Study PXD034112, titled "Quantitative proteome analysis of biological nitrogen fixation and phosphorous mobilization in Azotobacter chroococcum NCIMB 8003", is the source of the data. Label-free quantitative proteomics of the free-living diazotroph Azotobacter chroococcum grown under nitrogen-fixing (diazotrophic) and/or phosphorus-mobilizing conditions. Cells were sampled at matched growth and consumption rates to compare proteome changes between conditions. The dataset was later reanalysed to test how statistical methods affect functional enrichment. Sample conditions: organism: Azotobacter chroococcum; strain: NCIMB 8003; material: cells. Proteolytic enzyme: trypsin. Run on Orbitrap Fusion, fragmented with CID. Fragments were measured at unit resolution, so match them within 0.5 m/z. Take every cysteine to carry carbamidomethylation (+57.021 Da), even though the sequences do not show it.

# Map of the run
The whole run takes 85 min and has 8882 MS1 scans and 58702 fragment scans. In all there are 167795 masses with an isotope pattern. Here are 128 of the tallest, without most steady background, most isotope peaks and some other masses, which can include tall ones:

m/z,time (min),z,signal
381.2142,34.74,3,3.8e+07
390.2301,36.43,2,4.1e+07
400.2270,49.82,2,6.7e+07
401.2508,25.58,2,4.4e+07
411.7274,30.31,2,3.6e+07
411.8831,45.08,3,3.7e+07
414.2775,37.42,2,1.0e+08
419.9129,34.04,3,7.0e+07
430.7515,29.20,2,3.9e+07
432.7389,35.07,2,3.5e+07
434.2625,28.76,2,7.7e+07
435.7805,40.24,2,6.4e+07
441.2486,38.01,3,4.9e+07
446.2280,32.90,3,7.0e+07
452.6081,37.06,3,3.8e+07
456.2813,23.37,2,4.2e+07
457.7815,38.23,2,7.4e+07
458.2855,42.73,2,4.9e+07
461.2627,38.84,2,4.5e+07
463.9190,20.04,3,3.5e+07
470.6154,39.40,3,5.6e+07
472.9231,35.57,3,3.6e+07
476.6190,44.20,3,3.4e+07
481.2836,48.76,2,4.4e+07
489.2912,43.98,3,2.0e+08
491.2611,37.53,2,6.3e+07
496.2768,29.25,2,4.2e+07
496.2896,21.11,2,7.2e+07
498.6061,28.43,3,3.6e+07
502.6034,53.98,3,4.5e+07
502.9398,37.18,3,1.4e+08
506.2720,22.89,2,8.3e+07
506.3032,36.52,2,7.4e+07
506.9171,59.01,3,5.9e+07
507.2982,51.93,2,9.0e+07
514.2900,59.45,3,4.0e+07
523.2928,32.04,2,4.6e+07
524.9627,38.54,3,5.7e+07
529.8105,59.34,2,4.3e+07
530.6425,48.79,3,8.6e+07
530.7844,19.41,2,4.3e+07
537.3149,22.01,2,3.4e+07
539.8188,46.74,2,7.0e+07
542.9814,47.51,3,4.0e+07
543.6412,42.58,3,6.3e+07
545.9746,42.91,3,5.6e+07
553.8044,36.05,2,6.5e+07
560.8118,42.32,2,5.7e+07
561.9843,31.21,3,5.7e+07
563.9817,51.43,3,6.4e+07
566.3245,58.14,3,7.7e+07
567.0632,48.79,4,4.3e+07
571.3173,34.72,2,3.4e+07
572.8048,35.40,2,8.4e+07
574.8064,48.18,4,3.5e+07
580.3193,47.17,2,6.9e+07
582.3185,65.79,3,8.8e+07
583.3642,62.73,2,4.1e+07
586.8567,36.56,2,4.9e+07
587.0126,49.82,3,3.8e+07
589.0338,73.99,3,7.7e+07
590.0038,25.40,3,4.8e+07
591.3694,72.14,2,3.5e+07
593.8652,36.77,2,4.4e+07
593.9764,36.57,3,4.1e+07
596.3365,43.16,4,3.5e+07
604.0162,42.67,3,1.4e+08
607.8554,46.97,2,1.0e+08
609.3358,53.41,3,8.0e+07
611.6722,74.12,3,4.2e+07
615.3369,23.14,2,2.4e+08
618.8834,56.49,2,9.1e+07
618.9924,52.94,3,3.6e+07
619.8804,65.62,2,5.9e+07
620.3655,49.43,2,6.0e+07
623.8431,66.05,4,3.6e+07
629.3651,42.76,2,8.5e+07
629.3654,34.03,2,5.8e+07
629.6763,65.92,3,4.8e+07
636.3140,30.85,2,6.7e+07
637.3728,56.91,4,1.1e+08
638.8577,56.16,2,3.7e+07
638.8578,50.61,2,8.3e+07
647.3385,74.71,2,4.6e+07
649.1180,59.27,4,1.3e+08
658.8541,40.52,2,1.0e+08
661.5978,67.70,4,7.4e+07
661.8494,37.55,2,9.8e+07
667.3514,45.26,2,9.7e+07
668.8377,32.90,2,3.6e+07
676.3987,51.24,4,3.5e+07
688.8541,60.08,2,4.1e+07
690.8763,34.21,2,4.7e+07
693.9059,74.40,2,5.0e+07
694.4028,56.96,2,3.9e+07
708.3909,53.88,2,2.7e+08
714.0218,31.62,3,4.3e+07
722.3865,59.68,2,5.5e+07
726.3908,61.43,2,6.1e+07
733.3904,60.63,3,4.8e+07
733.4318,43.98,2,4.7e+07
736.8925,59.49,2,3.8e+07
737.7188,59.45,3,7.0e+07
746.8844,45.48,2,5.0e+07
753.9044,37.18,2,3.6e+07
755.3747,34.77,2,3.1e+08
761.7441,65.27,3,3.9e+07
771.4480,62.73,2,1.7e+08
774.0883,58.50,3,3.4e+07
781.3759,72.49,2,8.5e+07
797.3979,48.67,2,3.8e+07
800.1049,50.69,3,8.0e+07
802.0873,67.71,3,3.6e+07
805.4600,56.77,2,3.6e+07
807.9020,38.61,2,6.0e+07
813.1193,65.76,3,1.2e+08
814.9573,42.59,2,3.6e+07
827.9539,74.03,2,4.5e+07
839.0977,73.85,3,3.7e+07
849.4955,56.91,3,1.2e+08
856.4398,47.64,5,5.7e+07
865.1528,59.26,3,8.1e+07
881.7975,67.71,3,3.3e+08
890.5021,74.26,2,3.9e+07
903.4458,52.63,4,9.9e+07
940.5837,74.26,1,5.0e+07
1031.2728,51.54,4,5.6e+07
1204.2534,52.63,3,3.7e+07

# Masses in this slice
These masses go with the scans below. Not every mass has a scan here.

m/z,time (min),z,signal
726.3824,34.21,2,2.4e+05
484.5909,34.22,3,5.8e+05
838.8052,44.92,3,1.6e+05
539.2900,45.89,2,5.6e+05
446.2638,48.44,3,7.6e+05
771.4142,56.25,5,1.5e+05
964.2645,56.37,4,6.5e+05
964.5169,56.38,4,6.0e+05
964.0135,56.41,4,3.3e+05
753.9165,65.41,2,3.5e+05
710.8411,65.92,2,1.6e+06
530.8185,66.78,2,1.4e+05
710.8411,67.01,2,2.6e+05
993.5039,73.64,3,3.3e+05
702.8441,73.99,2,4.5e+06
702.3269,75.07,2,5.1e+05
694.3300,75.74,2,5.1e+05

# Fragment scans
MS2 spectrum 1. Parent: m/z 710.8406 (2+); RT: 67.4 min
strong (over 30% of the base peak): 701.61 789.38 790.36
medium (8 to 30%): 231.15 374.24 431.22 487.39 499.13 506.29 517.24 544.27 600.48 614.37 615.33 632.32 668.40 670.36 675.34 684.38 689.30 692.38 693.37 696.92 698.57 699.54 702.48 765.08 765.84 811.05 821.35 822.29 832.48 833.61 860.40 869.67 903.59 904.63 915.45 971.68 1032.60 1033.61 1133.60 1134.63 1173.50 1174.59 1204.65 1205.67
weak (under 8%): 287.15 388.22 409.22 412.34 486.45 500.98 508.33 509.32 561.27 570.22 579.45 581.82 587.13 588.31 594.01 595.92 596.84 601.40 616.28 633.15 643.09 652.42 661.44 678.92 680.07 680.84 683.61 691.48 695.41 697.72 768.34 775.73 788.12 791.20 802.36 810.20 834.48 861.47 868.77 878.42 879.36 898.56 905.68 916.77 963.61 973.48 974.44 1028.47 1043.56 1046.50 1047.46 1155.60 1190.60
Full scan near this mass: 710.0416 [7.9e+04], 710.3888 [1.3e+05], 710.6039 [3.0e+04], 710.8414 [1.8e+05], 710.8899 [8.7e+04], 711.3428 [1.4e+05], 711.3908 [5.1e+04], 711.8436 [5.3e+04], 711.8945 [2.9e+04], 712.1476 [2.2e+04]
Fragment assignments:
m/z 231.15: y2+
m/z 506.29: y4+
m/z 692.38: y5+
m/z 789.38: y6+
m/z 860.40: y7+
m/z 973.48: y8+
m/z 487.39: y8++
m/z 561.27: b5+
m/z 632.32: b6+
m/z 915.45: b8+
m/z 1043.56: b9+
m/z 1190.60: b10+
m/z 675.34: y5-NH3+
m/z 431.22: b4-NH3+
m/z 544.27: b5-NH3+
m/z 614.37: b6-H2O+
m/z 615.33: b6-NH3+
m/z 898.56: b8-NH3+
m/z 1173.50: b10-NH3+
m/z 701.61: prec-H2O++
m/z 616.28: b6-NH3+ isotope
m/z 633.15: b6+ isotope
m/z 790.36: y6+ isotope
m/z 861.47: y7+ isotope
m/z 1174.59: b10-NH3+ isotope
Putative peptide: QGFDLAPWKM[+15.9949]PD, very strong, 99%

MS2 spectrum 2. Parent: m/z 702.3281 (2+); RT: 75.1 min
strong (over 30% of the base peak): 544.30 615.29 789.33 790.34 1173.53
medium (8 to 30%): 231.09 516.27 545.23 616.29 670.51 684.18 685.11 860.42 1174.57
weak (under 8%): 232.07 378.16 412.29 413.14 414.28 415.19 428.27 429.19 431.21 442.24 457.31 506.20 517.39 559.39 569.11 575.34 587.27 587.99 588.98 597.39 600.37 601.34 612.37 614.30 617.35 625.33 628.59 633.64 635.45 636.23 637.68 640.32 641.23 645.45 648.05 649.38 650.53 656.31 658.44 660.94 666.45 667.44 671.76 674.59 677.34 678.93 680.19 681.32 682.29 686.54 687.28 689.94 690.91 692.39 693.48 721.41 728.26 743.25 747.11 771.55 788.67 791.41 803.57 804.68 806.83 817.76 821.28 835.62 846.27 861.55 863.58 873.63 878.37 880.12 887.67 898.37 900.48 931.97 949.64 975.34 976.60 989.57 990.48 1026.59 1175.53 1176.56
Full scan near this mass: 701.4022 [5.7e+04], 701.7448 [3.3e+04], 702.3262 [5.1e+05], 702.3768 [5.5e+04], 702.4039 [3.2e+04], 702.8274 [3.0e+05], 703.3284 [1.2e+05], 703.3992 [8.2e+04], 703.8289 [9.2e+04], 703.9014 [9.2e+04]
Compared with scan 1, this peptide measures about 17.03 Da lighter. Recurring here: that scan's y2+, y4+, y5+, y6+ and y7+. Moved by the same mass: that scan's b5+ to 544.30, b6+ to 615.29, b8+ to 898.37, b9+ to 1026.59, b10+ to 1173.53.
Fragment assignments:
m/z 231.09: y2+
m/z 378.16: y3+
m/z 506.20: y4+
m/z 692.39: y5+
m/z 789.33: y6+
m/z 860.42: y7+
m/z 431.21: b4+
m/z 544.30: b5+
m/z 615.29: b6+
m/z 898.37: b8+
m/z 1026.59: b9+
m/z 1173.53: b10+
m/z 516.27: a5+
m/z 545.23: b5+ isotope
m/z 616.29: b6+ isotope
m/z 790.34: y6+ isotope
m/z 861.55: y7+ isotope
m/z 1174.57: b10+ isotope
Putative peptide: [-17.0265]-QGFDLAPWKM[+15.9949]PD, very strong, 99%

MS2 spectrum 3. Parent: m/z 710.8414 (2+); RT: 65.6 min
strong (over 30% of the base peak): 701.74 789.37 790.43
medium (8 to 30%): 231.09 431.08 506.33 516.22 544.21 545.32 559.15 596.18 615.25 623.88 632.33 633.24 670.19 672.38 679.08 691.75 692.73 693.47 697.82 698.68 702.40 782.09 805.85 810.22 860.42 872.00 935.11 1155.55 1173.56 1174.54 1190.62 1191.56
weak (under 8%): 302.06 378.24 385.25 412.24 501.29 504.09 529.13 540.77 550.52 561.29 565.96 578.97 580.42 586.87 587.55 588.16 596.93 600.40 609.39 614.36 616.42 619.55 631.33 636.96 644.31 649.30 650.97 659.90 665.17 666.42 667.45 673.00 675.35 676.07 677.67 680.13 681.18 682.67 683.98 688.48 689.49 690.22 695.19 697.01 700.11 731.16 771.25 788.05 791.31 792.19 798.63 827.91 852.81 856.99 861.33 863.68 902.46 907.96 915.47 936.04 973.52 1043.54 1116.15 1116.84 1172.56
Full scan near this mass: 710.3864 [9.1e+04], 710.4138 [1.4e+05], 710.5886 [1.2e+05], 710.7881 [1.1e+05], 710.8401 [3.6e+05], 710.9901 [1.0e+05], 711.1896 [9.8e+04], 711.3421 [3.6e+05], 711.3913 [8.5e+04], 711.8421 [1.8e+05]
The same precursor as scan 1, but 2 min earlier. Shared peaks include that scan's b8+, b9+, b10+, y2+, y4+, y6+, y7+ and y8+.
Fragment assignments:
m/z 231.09: y2+
m/z 378.24: y3+
m/z 506.33: y4+
m/z 789.37: y6+
m/z 860.42: y7+
m/z 973.52: y8+
m/z 561.29: b5+
m/z 632.33: b6+
m/z 915.47: b8+
m/z 1043.54: b9+
m/z 1190.62: b10+
m/z 675.35: y5-NH3+
m/z 431.08: b4-NH3+
m/z 544.21: b5-NH3+
m/z 614.36: b6-H2O+
m/z 615.25: b6-NH3+
m/z 1172.56: b10-H2O+
m/z 1173.56: b10-NH3+
m/z 701.74: prec-H2O++
m/z 616.42: b6-NH3+ isotope
m/z 633.24: b6+ isotope
m/z 790.43: y6+ isotope
m/z 861.33: y7+ isotope
m/z 1174.54: b10-NH3+ isotope
m/z 1191.56: b10+ isotope
Putative peptide: QGFDLAPWKM[+15.9949]PD, very strong, 99%

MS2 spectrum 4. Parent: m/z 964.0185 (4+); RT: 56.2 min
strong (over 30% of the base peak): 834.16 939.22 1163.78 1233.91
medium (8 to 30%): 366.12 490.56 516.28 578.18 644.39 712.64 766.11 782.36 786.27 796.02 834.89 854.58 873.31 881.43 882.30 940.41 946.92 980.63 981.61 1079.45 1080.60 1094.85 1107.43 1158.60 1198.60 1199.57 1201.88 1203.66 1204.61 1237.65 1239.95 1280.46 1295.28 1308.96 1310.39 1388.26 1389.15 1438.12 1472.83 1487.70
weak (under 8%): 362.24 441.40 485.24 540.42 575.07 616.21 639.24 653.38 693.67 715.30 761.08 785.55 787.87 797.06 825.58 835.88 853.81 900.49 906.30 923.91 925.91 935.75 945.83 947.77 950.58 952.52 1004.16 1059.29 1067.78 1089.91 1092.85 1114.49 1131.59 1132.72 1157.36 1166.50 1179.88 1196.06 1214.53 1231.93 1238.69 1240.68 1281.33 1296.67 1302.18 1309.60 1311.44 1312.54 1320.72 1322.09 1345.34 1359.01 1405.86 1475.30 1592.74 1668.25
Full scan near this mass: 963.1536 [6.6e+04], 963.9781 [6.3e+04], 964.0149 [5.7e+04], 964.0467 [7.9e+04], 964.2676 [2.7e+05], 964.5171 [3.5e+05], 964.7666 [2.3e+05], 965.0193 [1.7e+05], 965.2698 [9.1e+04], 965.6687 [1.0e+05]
Fragment assignments:
m/z 653.38: y6+
m/z 1203.66: y11+
m/z 1472.83: y14+
m/z 834.16: y16++
m/z 939.22: y18++
m/z 1131.59: y21++
m/z 1231.93: y23++
m/z 1280.46: y24++
m/z 1308.96: y25++
m/z 1163.78: y34+++
m/z 1201.88: y35+++
m/z 366.12: b3+
m/z 578.18: b5+
m/z 782.36: b7+
m/z 881.43: b8+
m/z 1079.45: b10+
m/z 540.42: b10++
m/z 1166.50: b11+
m/z 1237.65: b12+
m/z 1239.95: b24++
m/z 1080.60: b10+ isotope
m/z 1204.61: y11+ isotope
m/z 1238.69: b12+ isotope
Putative peptide: HIDPDGFVVVSAGPTVEQKPLPPPTAPAERPAVTPEH, very strong, 99%

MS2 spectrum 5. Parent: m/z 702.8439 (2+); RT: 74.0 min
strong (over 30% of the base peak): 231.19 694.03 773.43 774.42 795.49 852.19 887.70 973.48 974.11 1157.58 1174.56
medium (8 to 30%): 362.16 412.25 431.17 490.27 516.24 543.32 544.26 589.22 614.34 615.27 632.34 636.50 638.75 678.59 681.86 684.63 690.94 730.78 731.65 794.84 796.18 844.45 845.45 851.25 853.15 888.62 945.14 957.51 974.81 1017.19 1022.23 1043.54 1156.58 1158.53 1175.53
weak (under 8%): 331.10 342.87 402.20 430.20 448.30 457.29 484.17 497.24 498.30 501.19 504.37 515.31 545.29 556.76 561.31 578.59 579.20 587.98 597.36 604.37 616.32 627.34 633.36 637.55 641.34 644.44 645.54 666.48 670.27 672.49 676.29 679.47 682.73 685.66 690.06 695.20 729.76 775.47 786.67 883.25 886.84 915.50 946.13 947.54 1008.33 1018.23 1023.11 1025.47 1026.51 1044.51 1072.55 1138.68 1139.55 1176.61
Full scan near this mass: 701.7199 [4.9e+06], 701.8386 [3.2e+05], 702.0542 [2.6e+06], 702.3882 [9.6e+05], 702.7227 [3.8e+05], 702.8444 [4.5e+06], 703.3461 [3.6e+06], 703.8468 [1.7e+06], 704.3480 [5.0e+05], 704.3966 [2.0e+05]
Compared with scan 1, this peptide measures about 15.99 Da lighter. The peaks in common include scan 1's b5+, b6+, b8+, b9+ and y2+. Moved by the same mass: that scan's b10+ to 1174.56, y4+ to 490.27, y5+ to 676.29, y6+ to 773.43, y7+ to 844.45.
Fragment assignments:
m/z 231.19: y2+
m/z 362.16: y3+
m/z 490.27: y4+
m/z 676.29: y5+
m/z 773.43: y6+
m/z 844.45: y7+
m/z 957.51: y8+
m/z 1072.55: y9+
m/z 638.75: y11++
m/z 448.30: b4+
m/z 561.31: b5+
m/z 632.34: b6+
m/z 915.50: b8+
m/z 1043.54: b9+
m/z 1174.56: b10+
m/z 636.50: b11++
m/z 430.20: b4-H2O+
m/z 431.17: b4-NH3+
m/z 543.32: b5-H2O+
m/z 544.26: b5-NH3+
m/z 614.34: b6-H2O+
m/z 615.27: b6-NH3+
m/z 1025.47: b9-H2O+
m/z 1026.51: b9-NH3+
m/z 1156.58: b10-H2O+
m/z 1157.58: b10-NH3+
m/z 604.37: a6+
m/z 694.03: prec-H2O++
m/z 545.29: b5-NH3+ isotope
m/z 616.32: b6-NH3+ isotope
m/z 633.36: b6+ isotope
m/z 774.42: y6+ isotope
m/z 845.45: y7+ isotope
m/z 1044.51: b9+ isotope
m/z 1158.53: b10-NH3+ isotope
m/z 1175.53: b10+ isotope
Putative peptide: QGFDLAPWKMPD, very strong, 99%

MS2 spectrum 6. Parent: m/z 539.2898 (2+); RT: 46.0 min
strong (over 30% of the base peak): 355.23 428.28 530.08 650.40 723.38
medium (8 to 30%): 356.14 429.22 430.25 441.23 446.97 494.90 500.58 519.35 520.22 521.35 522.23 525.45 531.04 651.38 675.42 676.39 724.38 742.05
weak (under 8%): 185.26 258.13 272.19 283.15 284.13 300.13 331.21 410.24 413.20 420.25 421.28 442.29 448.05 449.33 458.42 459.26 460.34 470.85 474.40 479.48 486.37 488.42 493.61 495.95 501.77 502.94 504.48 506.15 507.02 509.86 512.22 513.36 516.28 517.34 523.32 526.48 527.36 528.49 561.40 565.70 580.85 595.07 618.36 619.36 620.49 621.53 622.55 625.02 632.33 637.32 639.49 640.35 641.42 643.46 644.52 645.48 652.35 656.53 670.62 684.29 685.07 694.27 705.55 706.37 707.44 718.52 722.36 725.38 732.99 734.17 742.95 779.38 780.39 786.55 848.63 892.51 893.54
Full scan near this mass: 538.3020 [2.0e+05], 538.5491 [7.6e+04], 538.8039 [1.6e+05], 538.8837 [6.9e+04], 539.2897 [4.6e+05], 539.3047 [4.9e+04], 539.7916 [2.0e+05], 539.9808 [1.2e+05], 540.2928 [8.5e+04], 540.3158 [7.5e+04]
Fragment assignments:
m/z 258.13: y3+
m/z 355.23: y4+
m/z 650.40: y7+
m/z 300.13: b3+
m/z 428.28: b4+
m/z 525.45: b5+
m/z 723.38: b7+
m/z 410.24: b4-H2O+
m/z 272.19: a3+
m/z 530.08: prec-H2O++
m/z 356.14: y4+ isotope
m/z 429.22: b4+ isotope
m/z 651.38: y7+ isotope
m/z 724.38: b7+ isotope
Putative peptide: LGEQPPTPPAA, very strong, 99%

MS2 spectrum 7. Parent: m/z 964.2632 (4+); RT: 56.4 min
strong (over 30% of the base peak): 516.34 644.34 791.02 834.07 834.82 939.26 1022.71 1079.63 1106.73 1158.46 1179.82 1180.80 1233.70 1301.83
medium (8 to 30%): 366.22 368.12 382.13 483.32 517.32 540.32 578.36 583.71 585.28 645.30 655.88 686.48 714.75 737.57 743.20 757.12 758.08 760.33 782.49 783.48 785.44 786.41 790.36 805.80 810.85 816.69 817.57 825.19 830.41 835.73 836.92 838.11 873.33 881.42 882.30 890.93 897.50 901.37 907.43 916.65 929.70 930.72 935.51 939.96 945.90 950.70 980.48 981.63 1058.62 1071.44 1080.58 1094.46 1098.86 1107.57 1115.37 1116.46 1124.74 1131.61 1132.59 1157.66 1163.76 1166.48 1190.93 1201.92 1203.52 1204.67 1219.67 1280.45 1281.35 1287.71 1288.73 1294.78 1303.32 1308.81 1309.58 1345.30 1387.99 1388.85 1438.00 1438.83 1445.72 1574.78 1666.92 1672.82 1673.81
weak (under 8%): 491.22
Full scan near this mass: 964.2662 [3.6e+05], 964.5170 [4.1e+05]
Fragment assignments:
m/z 382.13: y3+
m/z 483.32: y4+
m/z 1106.73: y10+
m/z 1203.52: y11+
m/z 1666.92: y16+
m/z 834.07: y16++
m/z 939.26: y18++
m/z 1131.61: y21++
m/z 1280.45: y24++
m/z 1308.81: y25++
m/z 1387.99: y27++
m/z 366.22: b3+
m/z 578.36: b5+
m/z 782.49: b7+
m/z 881.42: b8+
m/z 980.48: b9+
m/z 491.22: b9++
m/z 1079.63: b10+
m/z 540.32: b10++
m/z 1166.48: b11+
m/z 1294.78: b13+
m/z 1094.46: b21++
m/z 1233.70: b36+++
m/z 1219.67: b12-H2O+
m/z 882.30: b8+ isotope
m/z 1080.58: b10+ isotope
m/z 1107.57: y10+ isotope
m/z 1204.67: y11+ isotope
Putative peptide: HIDPDGFVVVSAGPTVEQKPLPPPTAPAERPAVTPEH as its M+1 isotope, weak, 55% or HIDPDGFVVVSAGPTVEQ[+0.9840]KPLPPPTAPAERPAVTPEH, very weak, 15% or none of these, very weak, 30%

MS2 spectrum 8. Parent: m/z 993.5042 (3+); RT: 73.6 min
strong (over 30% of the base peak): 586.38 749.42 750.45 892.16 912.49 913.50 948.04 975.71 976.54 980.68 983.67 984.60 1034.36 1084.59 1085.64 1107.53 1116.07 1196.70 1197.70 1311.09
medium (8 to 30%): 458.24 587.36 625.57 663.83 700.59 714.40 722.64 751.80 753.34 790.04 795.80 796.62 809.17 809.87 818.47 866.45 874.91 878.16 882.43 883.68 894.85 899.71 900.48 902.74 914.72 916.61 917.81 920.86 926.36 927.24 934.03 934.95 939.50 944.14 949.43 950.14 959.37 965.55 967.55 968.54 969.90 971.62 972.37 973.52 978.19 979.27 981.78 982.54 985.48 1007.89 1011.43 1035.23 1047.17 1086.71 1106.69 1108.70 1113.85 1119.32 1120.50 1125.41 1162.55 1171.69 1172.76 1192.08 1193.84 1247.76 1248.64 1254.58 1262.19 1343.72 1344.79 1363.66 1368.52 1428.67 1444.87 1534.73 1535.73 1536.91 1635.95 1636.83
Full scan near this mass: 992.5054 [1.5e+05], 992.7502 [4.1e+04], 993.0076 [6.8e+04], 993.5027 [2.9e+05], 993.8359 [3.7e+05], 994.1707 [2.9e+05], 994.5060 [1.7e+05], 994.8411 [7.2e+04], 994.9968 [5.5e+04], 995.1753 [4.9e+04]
Fragment assignments:
m/z 458.24: y4+
m/z 586.38: y5+
m/z 749.42: y6+
m/z 912.49: y7+
m/z 983.67: y8+
m/z 1084.59: y9+
m/z 1247.76: y10+
m/z 1534.73: y13+
m/z 818.47: y14++
m/z 892.16: y15++
m/z 1113.85: y19++
m/z 882.43: b8+
m/z 1196.70: b11+
m/z 1343.72: b12+
m/z 809.17: b15++
m/z 866.45: b16++
m/z 948.04: b17++
m/z 1034.36: b19++
m/z 1311.09: b23++
m/z 965.55: y8-H2O+
m/z 1106.69: b20-H2O++
m/z 587.36: y5+ isotope
m/z 750.45: y6+ isotope
m/z 913.50: y7+ isotope
m/z 1085.64: y9+ isotope
m/z 1344.79: b12+ isotope
m/z 1535.73: y13+ isotope
Putative peptide: ILRELGAEENAFTGDDYTAYYQVLAR, very strong, 99%

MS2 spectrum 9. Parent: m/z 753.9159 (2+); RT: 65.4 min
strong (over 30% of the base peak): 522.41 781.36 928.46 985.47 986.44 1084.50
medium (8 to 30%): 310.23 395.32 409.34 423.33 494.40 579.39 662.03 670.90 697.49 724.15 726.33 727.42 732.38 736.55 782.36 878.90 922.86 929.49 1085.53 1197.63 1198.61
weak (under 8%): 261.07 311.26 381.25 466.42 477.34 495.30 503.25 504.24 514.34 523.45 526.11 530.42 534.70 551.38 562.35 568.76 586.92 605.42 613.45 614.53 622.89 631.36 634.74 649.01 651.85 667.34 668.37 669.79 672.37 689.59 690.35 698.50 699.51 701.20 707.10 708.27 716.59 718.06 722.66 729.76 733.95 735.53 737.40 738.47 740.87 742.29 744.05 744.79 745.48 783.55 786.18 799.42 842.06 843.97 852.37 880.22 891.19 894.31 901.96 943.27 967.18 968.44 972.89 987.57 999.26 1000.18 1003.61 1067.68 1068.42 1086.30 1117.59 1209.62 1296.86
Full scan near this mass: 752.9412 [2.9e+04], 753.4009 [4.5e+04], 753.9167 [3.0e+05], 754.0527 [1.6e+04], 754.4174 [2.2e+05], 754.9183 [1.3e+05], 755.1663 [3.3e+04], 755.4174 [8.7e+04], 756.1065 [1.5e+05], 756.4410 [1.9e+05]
Fragment assignments:
m/z 504.24: y5+
m/z 667.34: y6+
m/z 781.36: y8+
m/z 928.46: y9+
m/z 985.47: y10+
m/z 1084.50: y11+
m/z 1197.63: y12+
m/z 697.49: y14++
m/z 310.23: b3+
m/z 423.33: b4+
m/z 522.41: b5+
m/z 579.39: b6+
m/z 726.33: b7+
m/z 1003.61: b10+
m/z 1117.59: b11+
m/z 968.44: y10-NH3+
m/z 395.32: a4+
m/z 494.40: a5+
m/z 551.38: a6+
m/z 523.45: b5+ isotope
m/z 782.36: y8+ isotope
m/z 929.49: y9+ isotope
m/z 986.44: y10+ isotope
m/z 1085.53: y11+ isotope
m/z 1198.61: y12+ isotope
Putative peptide: LPVIVGFGGYNSAGR, very strong, 99%

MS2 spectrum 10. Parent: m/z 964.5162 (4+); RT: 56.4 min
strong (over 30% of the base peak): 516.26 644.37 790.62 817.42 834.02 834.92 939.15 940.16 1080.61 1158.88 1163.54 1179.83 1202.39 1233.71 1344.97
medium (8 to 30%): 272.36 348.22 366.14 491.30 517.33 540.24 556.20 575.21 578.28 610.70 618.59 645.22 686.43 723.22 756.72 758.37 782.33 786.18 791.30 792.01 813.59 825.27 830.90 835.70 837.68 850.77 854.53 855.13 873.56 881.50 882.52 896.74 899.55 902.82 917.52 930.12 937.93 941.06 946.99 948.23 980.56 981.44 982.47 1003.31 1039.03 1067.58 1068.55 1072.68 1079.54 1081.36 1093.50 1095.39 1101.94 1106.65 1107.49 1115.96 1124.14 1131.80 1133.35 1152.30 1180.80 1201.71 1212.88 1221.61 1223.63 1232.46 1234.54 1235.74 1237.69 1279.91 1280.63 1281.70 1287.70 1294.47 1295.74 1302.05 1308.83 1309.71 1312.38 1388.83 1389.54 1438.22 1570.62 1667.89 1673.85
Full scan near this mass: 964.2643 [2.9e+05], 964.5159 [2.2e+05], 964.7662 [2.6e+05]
Fragment assignments:
m/z 1106.65: y10+
m/z 834.02: y16++
m/z 939.15: y18++
m/z 1003.31: y19++
m/z 1131.80: y21++
m/z 1308.83: y25++
m/z 896.74: y26+++
m/z 1163.54: y34+++
m/z 366.14: b3+
m/z 578.28: b5+
m/z 782.33: b7+
m/z 881.50: b8+
m/z 980.56: b9+
m/z 1079.54: b10+
m/z 1237.69: b12+
m/z 1294.47: b13+
m/z 348.22: b3-H2O+
m/z 882.52: b8+ isotope
m/z 981.44: b9+ isotope
Putative peptide: HIDPDGFVVVSAGPTVEQKPLPPPTAPAERPAVTPEH as its M+2 isotope, moderate, 65% or HIDPDGFVVVSAGPTVEQ[+0.9840]KPLPPPTAPAERPAVTPEH as its M+1 isotope, very weak, 35%

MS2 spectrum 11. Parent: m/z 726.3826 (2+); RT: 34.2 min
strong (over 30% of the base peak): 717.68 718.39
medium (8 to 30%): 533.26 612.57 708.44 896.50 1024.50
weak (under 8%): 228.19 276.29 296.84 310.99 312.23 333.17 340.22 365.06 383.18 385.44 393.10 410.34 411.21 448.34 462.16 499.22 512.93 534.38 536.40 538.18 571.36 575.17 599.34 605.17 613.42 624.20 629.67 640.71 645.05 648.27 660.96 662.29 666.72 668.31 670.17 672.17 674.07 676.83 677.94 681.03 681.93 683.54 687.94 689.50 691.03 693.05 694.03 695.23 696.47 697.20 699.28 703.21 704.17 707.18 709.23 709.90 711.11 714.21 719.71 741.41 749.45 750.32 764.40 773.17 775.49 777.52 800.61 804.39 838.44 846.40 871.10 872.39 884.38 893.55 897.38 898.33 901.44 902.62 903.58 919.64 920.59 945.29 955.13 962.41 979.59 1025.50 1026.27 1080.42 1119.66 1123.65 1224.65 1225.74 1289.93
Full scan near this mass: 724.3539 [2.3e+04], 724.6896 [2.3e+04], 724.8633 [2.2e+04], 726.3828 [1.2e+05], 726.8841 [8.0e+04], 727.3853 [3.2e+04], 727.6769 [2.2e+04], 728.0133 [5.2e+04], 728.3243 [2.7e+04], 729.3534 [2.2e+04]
Fragment assignments:
m/z 333.17: y3+
m/z 462.16: y4+
m/z 533.26: y5+
m/z 648.27: y6+
m/z 896.50: y8+
m/z 1024.50: y9+
m/z 512.93: y9++
m/z 1224.65: y11+
m/z 612.57: y11++
m/z 919.64: b8+
m/z 410.34: b4-H2O+
m/z 901.44: b8-H2O+
m/z 902.62: b8-NH3+
m/z 717.68: prec-H2O++
m/z 534.38: y5+ isotope
m/z 897.38: y8+ isotope
m/z 920.59: b8+ isotope
m/z 1025.50: y9+ isotope
m/z 1225.74: y11+ isotope
Putative peptide: QVTVKFTDAEGEK, very strong, 99%

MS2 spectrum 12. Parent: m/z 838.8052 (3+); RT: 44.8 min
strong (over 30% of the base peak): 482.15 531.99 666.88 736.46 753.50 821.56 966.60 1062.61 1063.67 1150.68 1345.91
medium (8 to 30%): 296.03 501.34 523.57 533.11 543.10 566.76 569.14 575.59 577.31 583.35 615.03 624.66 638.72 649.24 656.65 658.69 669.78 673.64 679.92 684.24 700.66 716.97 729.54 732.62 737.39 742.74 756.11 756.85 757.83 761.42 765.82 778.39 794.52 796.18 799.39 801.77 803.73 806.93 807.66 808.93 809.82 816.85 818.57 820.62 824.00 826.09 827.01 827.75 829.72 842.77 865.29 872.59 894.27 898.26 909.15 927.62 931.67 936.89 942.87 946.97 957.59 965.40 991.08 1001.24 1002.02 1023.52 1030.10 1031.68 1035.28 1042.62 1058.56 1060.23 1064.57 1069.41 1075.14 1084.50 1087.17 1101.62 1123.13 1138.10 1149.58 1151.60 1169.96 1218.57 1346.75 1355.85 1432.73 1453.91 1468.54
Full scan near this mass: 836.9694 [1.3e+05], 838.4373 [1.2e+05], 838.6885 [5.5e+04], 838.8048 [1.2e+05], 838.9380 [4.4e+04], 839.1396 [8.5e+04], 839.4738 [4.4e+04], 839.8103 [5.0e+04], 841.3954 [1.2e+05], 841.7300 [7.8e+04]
Fragment assignments:
m/z 482.15: y4+
m/z 583.35: y5+
m/z 965.40: y9+
m/z 1062.61: y10+
m/z 531.99: y10++
m/z 1149.58: y11+
m/z 1345.91: y13+
m/z 673.64: y13++
m/z 801.77: y15++
m/z 1001.24: y19++
m/z 824.00: b16++
m/z 966.60: b19++
m/z 736.46: y7-H2O+
m/z 753.50: b7-H2O+
m/z 737.39: y7-H2O+ isotope
m/z 1346.75: y13+ isotope
Putative peptide: ELASLKEAAQKPVSPPNGNTPLPR, very strong, 99%

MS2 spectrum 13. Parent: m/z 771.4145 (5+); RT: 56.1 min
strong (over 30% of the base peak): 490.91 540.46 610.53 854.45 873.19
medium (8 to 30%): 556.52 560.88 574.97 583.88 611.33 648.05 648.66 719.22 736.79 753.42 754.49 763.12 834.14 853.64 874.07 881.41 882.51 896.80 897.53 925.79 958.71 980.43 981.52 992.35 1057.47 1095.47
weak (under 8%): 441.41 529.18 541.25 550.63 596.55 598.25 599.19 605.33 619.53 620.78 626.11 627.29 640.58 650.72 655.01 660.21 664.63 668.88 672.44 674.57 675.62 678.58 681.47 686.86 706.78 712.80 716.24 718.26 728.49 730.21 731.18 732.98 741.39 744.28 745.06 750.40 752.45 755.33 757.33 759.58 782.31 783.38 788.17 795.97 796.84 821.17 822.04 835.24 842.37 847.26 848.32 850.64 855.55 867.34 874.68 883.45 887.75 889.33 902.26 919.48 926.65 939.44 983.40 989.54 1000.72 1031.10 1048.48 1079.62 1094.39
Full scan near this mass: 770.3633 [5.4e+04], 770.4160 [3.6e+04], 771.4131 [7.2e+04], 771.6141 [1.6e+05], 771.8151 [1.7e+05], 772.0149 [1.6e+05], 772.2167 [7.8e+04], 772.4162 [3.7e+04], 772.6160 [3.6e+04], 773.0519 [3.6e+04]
Same neutral mass as scan 4, in a different charge state and at about the same time. Recurring here: scan 4's b7+, b8+, b10+, b10++ and y16++.
Fragment assignments:
m/z 750.40: y7+
m/z 834.14: y16++
m/z 873.19: y25+++
m/z 896.80: y26+++
m/z 925.79: y27+++
m/z 958.71: y28+++
m/z 782.31: b7+
m/z 881.41: b8+
m/z 980.43: b9+
m/z 490.91: b9++
m/z 1079.62: b10+
m/z 540.46: b10++
m/z 583.88: b11++
m/z 648.05: b13++
m/z 882.51: b8+ isotope
Putative peptide: HIDPDGFVVVSAGPTVEQKPLPPPTAPAERPAVTPEH, strong, 90%

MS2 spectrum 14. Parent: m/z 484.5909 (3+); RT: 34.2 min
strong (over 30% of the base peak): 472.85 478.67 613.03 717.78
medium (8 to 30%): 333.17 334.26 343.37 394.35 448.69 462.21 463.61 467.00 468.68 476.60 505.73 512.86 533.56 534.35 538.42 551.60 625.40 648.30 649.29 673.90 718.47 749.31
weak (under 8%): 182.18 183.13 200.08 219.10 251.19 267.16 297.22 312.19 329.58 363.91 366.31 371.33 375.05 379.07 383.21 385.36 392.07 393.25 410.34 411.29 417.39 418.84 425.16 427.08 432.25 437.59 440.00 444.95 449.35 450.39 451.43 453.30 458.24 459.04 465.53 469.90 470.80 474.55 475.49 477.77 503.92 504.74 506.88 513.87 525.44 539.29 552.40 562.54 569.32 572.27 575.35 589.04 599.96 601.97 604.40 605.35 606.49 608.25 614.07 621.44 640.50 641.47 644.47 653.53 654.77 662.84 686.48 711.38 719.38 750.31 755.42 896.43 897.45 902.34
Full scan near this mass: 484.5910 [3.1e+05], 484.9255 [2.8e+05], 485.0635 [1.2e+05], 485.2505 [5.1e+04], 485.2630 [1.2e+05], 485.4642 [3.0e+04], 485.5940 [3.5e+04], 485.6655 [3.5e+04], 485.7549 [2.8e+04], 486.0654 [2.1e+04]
Same neutral mass as scan 11, at another charge and at about the same time. Recurring here: scan 11's y3+, y4+, y6+, y8+, y9++ and y11++.
Fragment assignments:
m/z 333.17: y3+
m/z 462.21: y4+
m/z 648.30: y6+
m/z 749.31: y7+
m/z 896.43: y8+
m/z 448.69: y8++
m/z 512.86: y9++
m/z 613.03: y11++
m/z 538.42: b5-H2O+
m/z 343.37: b6-H2O++
m/z 478.67: prec-H2O+++
m/z 649.29: y6+ isotope
m/z 750.31: y7+ isotope
m/z 897.45: y8+ isotope
Putative peptide: QVTVKFTDAEGEK, very strong, 99%

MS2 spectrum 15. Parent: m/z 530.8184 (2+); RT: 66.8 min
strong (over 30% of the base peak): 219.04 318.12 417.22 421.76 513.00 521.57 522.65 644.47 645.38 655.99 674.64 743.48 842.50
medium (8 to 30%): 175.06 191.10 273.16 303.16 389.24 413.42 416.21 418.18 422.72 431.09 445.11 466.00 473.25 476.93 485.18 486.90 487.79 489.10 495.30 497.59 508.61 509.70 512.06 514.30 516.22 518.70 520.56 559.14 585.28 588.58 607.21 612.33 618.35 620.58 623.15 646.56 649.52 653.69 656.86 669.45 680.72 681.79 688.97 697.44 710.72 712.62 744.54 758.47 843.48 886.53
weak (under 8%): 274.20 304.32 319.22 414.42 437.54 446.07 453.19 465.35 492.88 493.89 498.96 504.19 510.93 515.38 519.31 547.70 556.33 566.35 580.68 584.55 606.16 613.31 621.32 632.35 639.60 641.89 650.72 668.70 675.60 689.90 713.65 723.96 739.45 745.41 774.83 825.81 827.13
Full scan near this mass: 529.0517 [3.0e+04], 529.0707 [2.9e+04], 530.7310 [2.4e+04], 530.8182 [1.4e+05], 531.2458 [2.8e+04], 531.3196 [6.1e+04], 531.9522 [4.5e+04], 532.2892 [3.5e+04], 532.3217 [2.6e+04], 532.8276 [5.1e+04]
Fragment assignments:
m/z 175.06: y1+
m/z 303.16: y2+
m/z 416.21: y3+
m/z 644.47: y5+
m/z 743.48: y6+
m/z 842.50: y7+
m/z 421.76: y7++
m/z 495.30: y8++
m/z 219.04: b2+
m/z 318.12: b3+
m/z 417.22: b4+
m/z 758.47: b7+
m/z 886.53: b8+
m/z 514.30: b5-H2O+
m/z 191.10: a2+
m/z 521.57: prec-H2O++
m/z 418.18: b4+ isotope
m/z 515.38: b5-H2O+ isotope
m/z 744.54: y6+ isotope
m/z 843.48: y7+ isotope
Putative peptide: AFVVDLLQR, very strong, 99%

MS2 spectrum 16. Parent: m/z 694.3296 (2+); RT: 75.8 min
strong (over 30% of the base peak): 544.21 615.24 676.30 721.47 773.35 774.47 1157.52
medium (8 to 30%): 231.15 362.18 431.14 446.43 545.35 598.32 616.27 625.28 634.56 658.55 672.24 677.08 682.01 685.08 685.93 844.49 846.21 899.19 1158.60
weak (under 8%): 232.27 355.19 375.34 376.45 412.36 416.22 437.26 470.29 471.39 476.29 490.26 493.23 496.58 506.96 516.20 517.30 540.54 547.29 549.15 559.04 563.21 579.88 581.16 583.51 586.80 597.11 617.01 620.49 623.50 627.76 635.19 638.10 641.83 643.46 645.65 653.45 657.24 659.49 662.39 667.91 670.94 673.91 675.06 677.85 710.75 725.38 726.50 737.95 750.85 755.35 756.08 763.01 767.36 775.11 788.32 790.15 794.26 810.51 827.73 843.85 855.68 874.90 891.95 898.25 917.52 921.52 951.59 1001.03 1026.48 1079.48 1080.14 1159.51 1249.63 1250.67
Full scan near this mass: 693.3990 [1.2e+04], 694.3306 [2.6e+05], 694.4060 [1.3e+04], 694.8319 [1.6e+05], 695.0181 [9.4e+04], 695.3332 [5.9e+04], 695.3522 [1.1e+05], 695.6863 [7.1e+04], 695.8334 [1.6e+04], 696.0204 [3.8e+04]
Compared with scan 2, the neutral mass is about 16.00 Da lighter. The peaks in common include that scan's b4+, b5+, b6+, b9+ and y2+. Moved by the same mass: that scan's b10+ to 1157.52, y3+ to 362.18, y4+ to 490.26, y5+ to 676.30, y6+ to 773.35.
Fragment assignments:
m/z 231.15: y2+
m/z 362.18: y3+
m/z 490.26: y4+
m/z 676.30: y5+
m/z 773.35: y6+
m/z 844.49: y7+
m/z 431.14: b4+
m/z 544.21: b5+
m/z 615.24: b6+
m/z 1026.48: b9+
m/z 1157.52: b10+
m/z 755.35: y6-H2O+
m/z 598.32: b6-NH3+
m/z 516.20: a5+
m/z 685.08: prec-H2O++
m/z 545.35: b5+ isotope
m/z 616.27: b6+ isotope
m/z 774.47: y6+ isotope
m/z 1158.60: b10+ isotope
Putative peptide: [-17.0265]-QGFDLAPWKMPD, very strong, 99%

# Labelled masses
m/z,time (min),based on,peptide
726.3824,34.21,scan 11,QVTVKFTDAEGEK
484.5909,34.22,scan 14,QVTVKFTDAEGEK
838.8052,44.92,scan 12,ELASLKEAAQKPVSPPNGNTPLPR
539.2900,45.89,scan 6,LGEQPPTPPAA
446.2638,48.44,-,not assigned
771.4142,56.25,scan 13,HIDPDGFVVVSAGPTVEQKPLPPPTAPAERPAVTPEH
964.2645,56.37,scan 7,HIDPDGFVVVSAGPTVEQKPLPPPTAPAERPAVTPEH as its M+1 isotope (uncertain)
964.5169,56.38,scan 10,HIDPDGFVVVSAGPTVEQKPLPPPTAPAERPAVTPEH as its M+2 isotope (uncertain)
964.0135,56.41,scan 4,HIDPDGFVVVSAGPTVEQKPLPPPTAPAERPAVTPEH
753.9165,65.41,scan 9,LPVIVGFGGYNSAGR
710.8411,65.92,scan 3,QGFDLAPWKM[+15.9949]PD
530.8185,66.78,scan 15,AFVVDLLQR
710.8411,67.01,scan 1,QGFDLAPWKM[+15.9949]PD
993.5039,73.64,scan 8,ILRELGAEENAFTGDDYTAYYQVLAR
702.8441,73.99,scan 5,QGFDLAPWKMPD
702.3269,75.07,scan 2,[-17.0265]-QGFDLAPWKM[+15.9949]PD
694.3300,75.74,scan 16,[-17.0265]-QGFDLAPWKMPD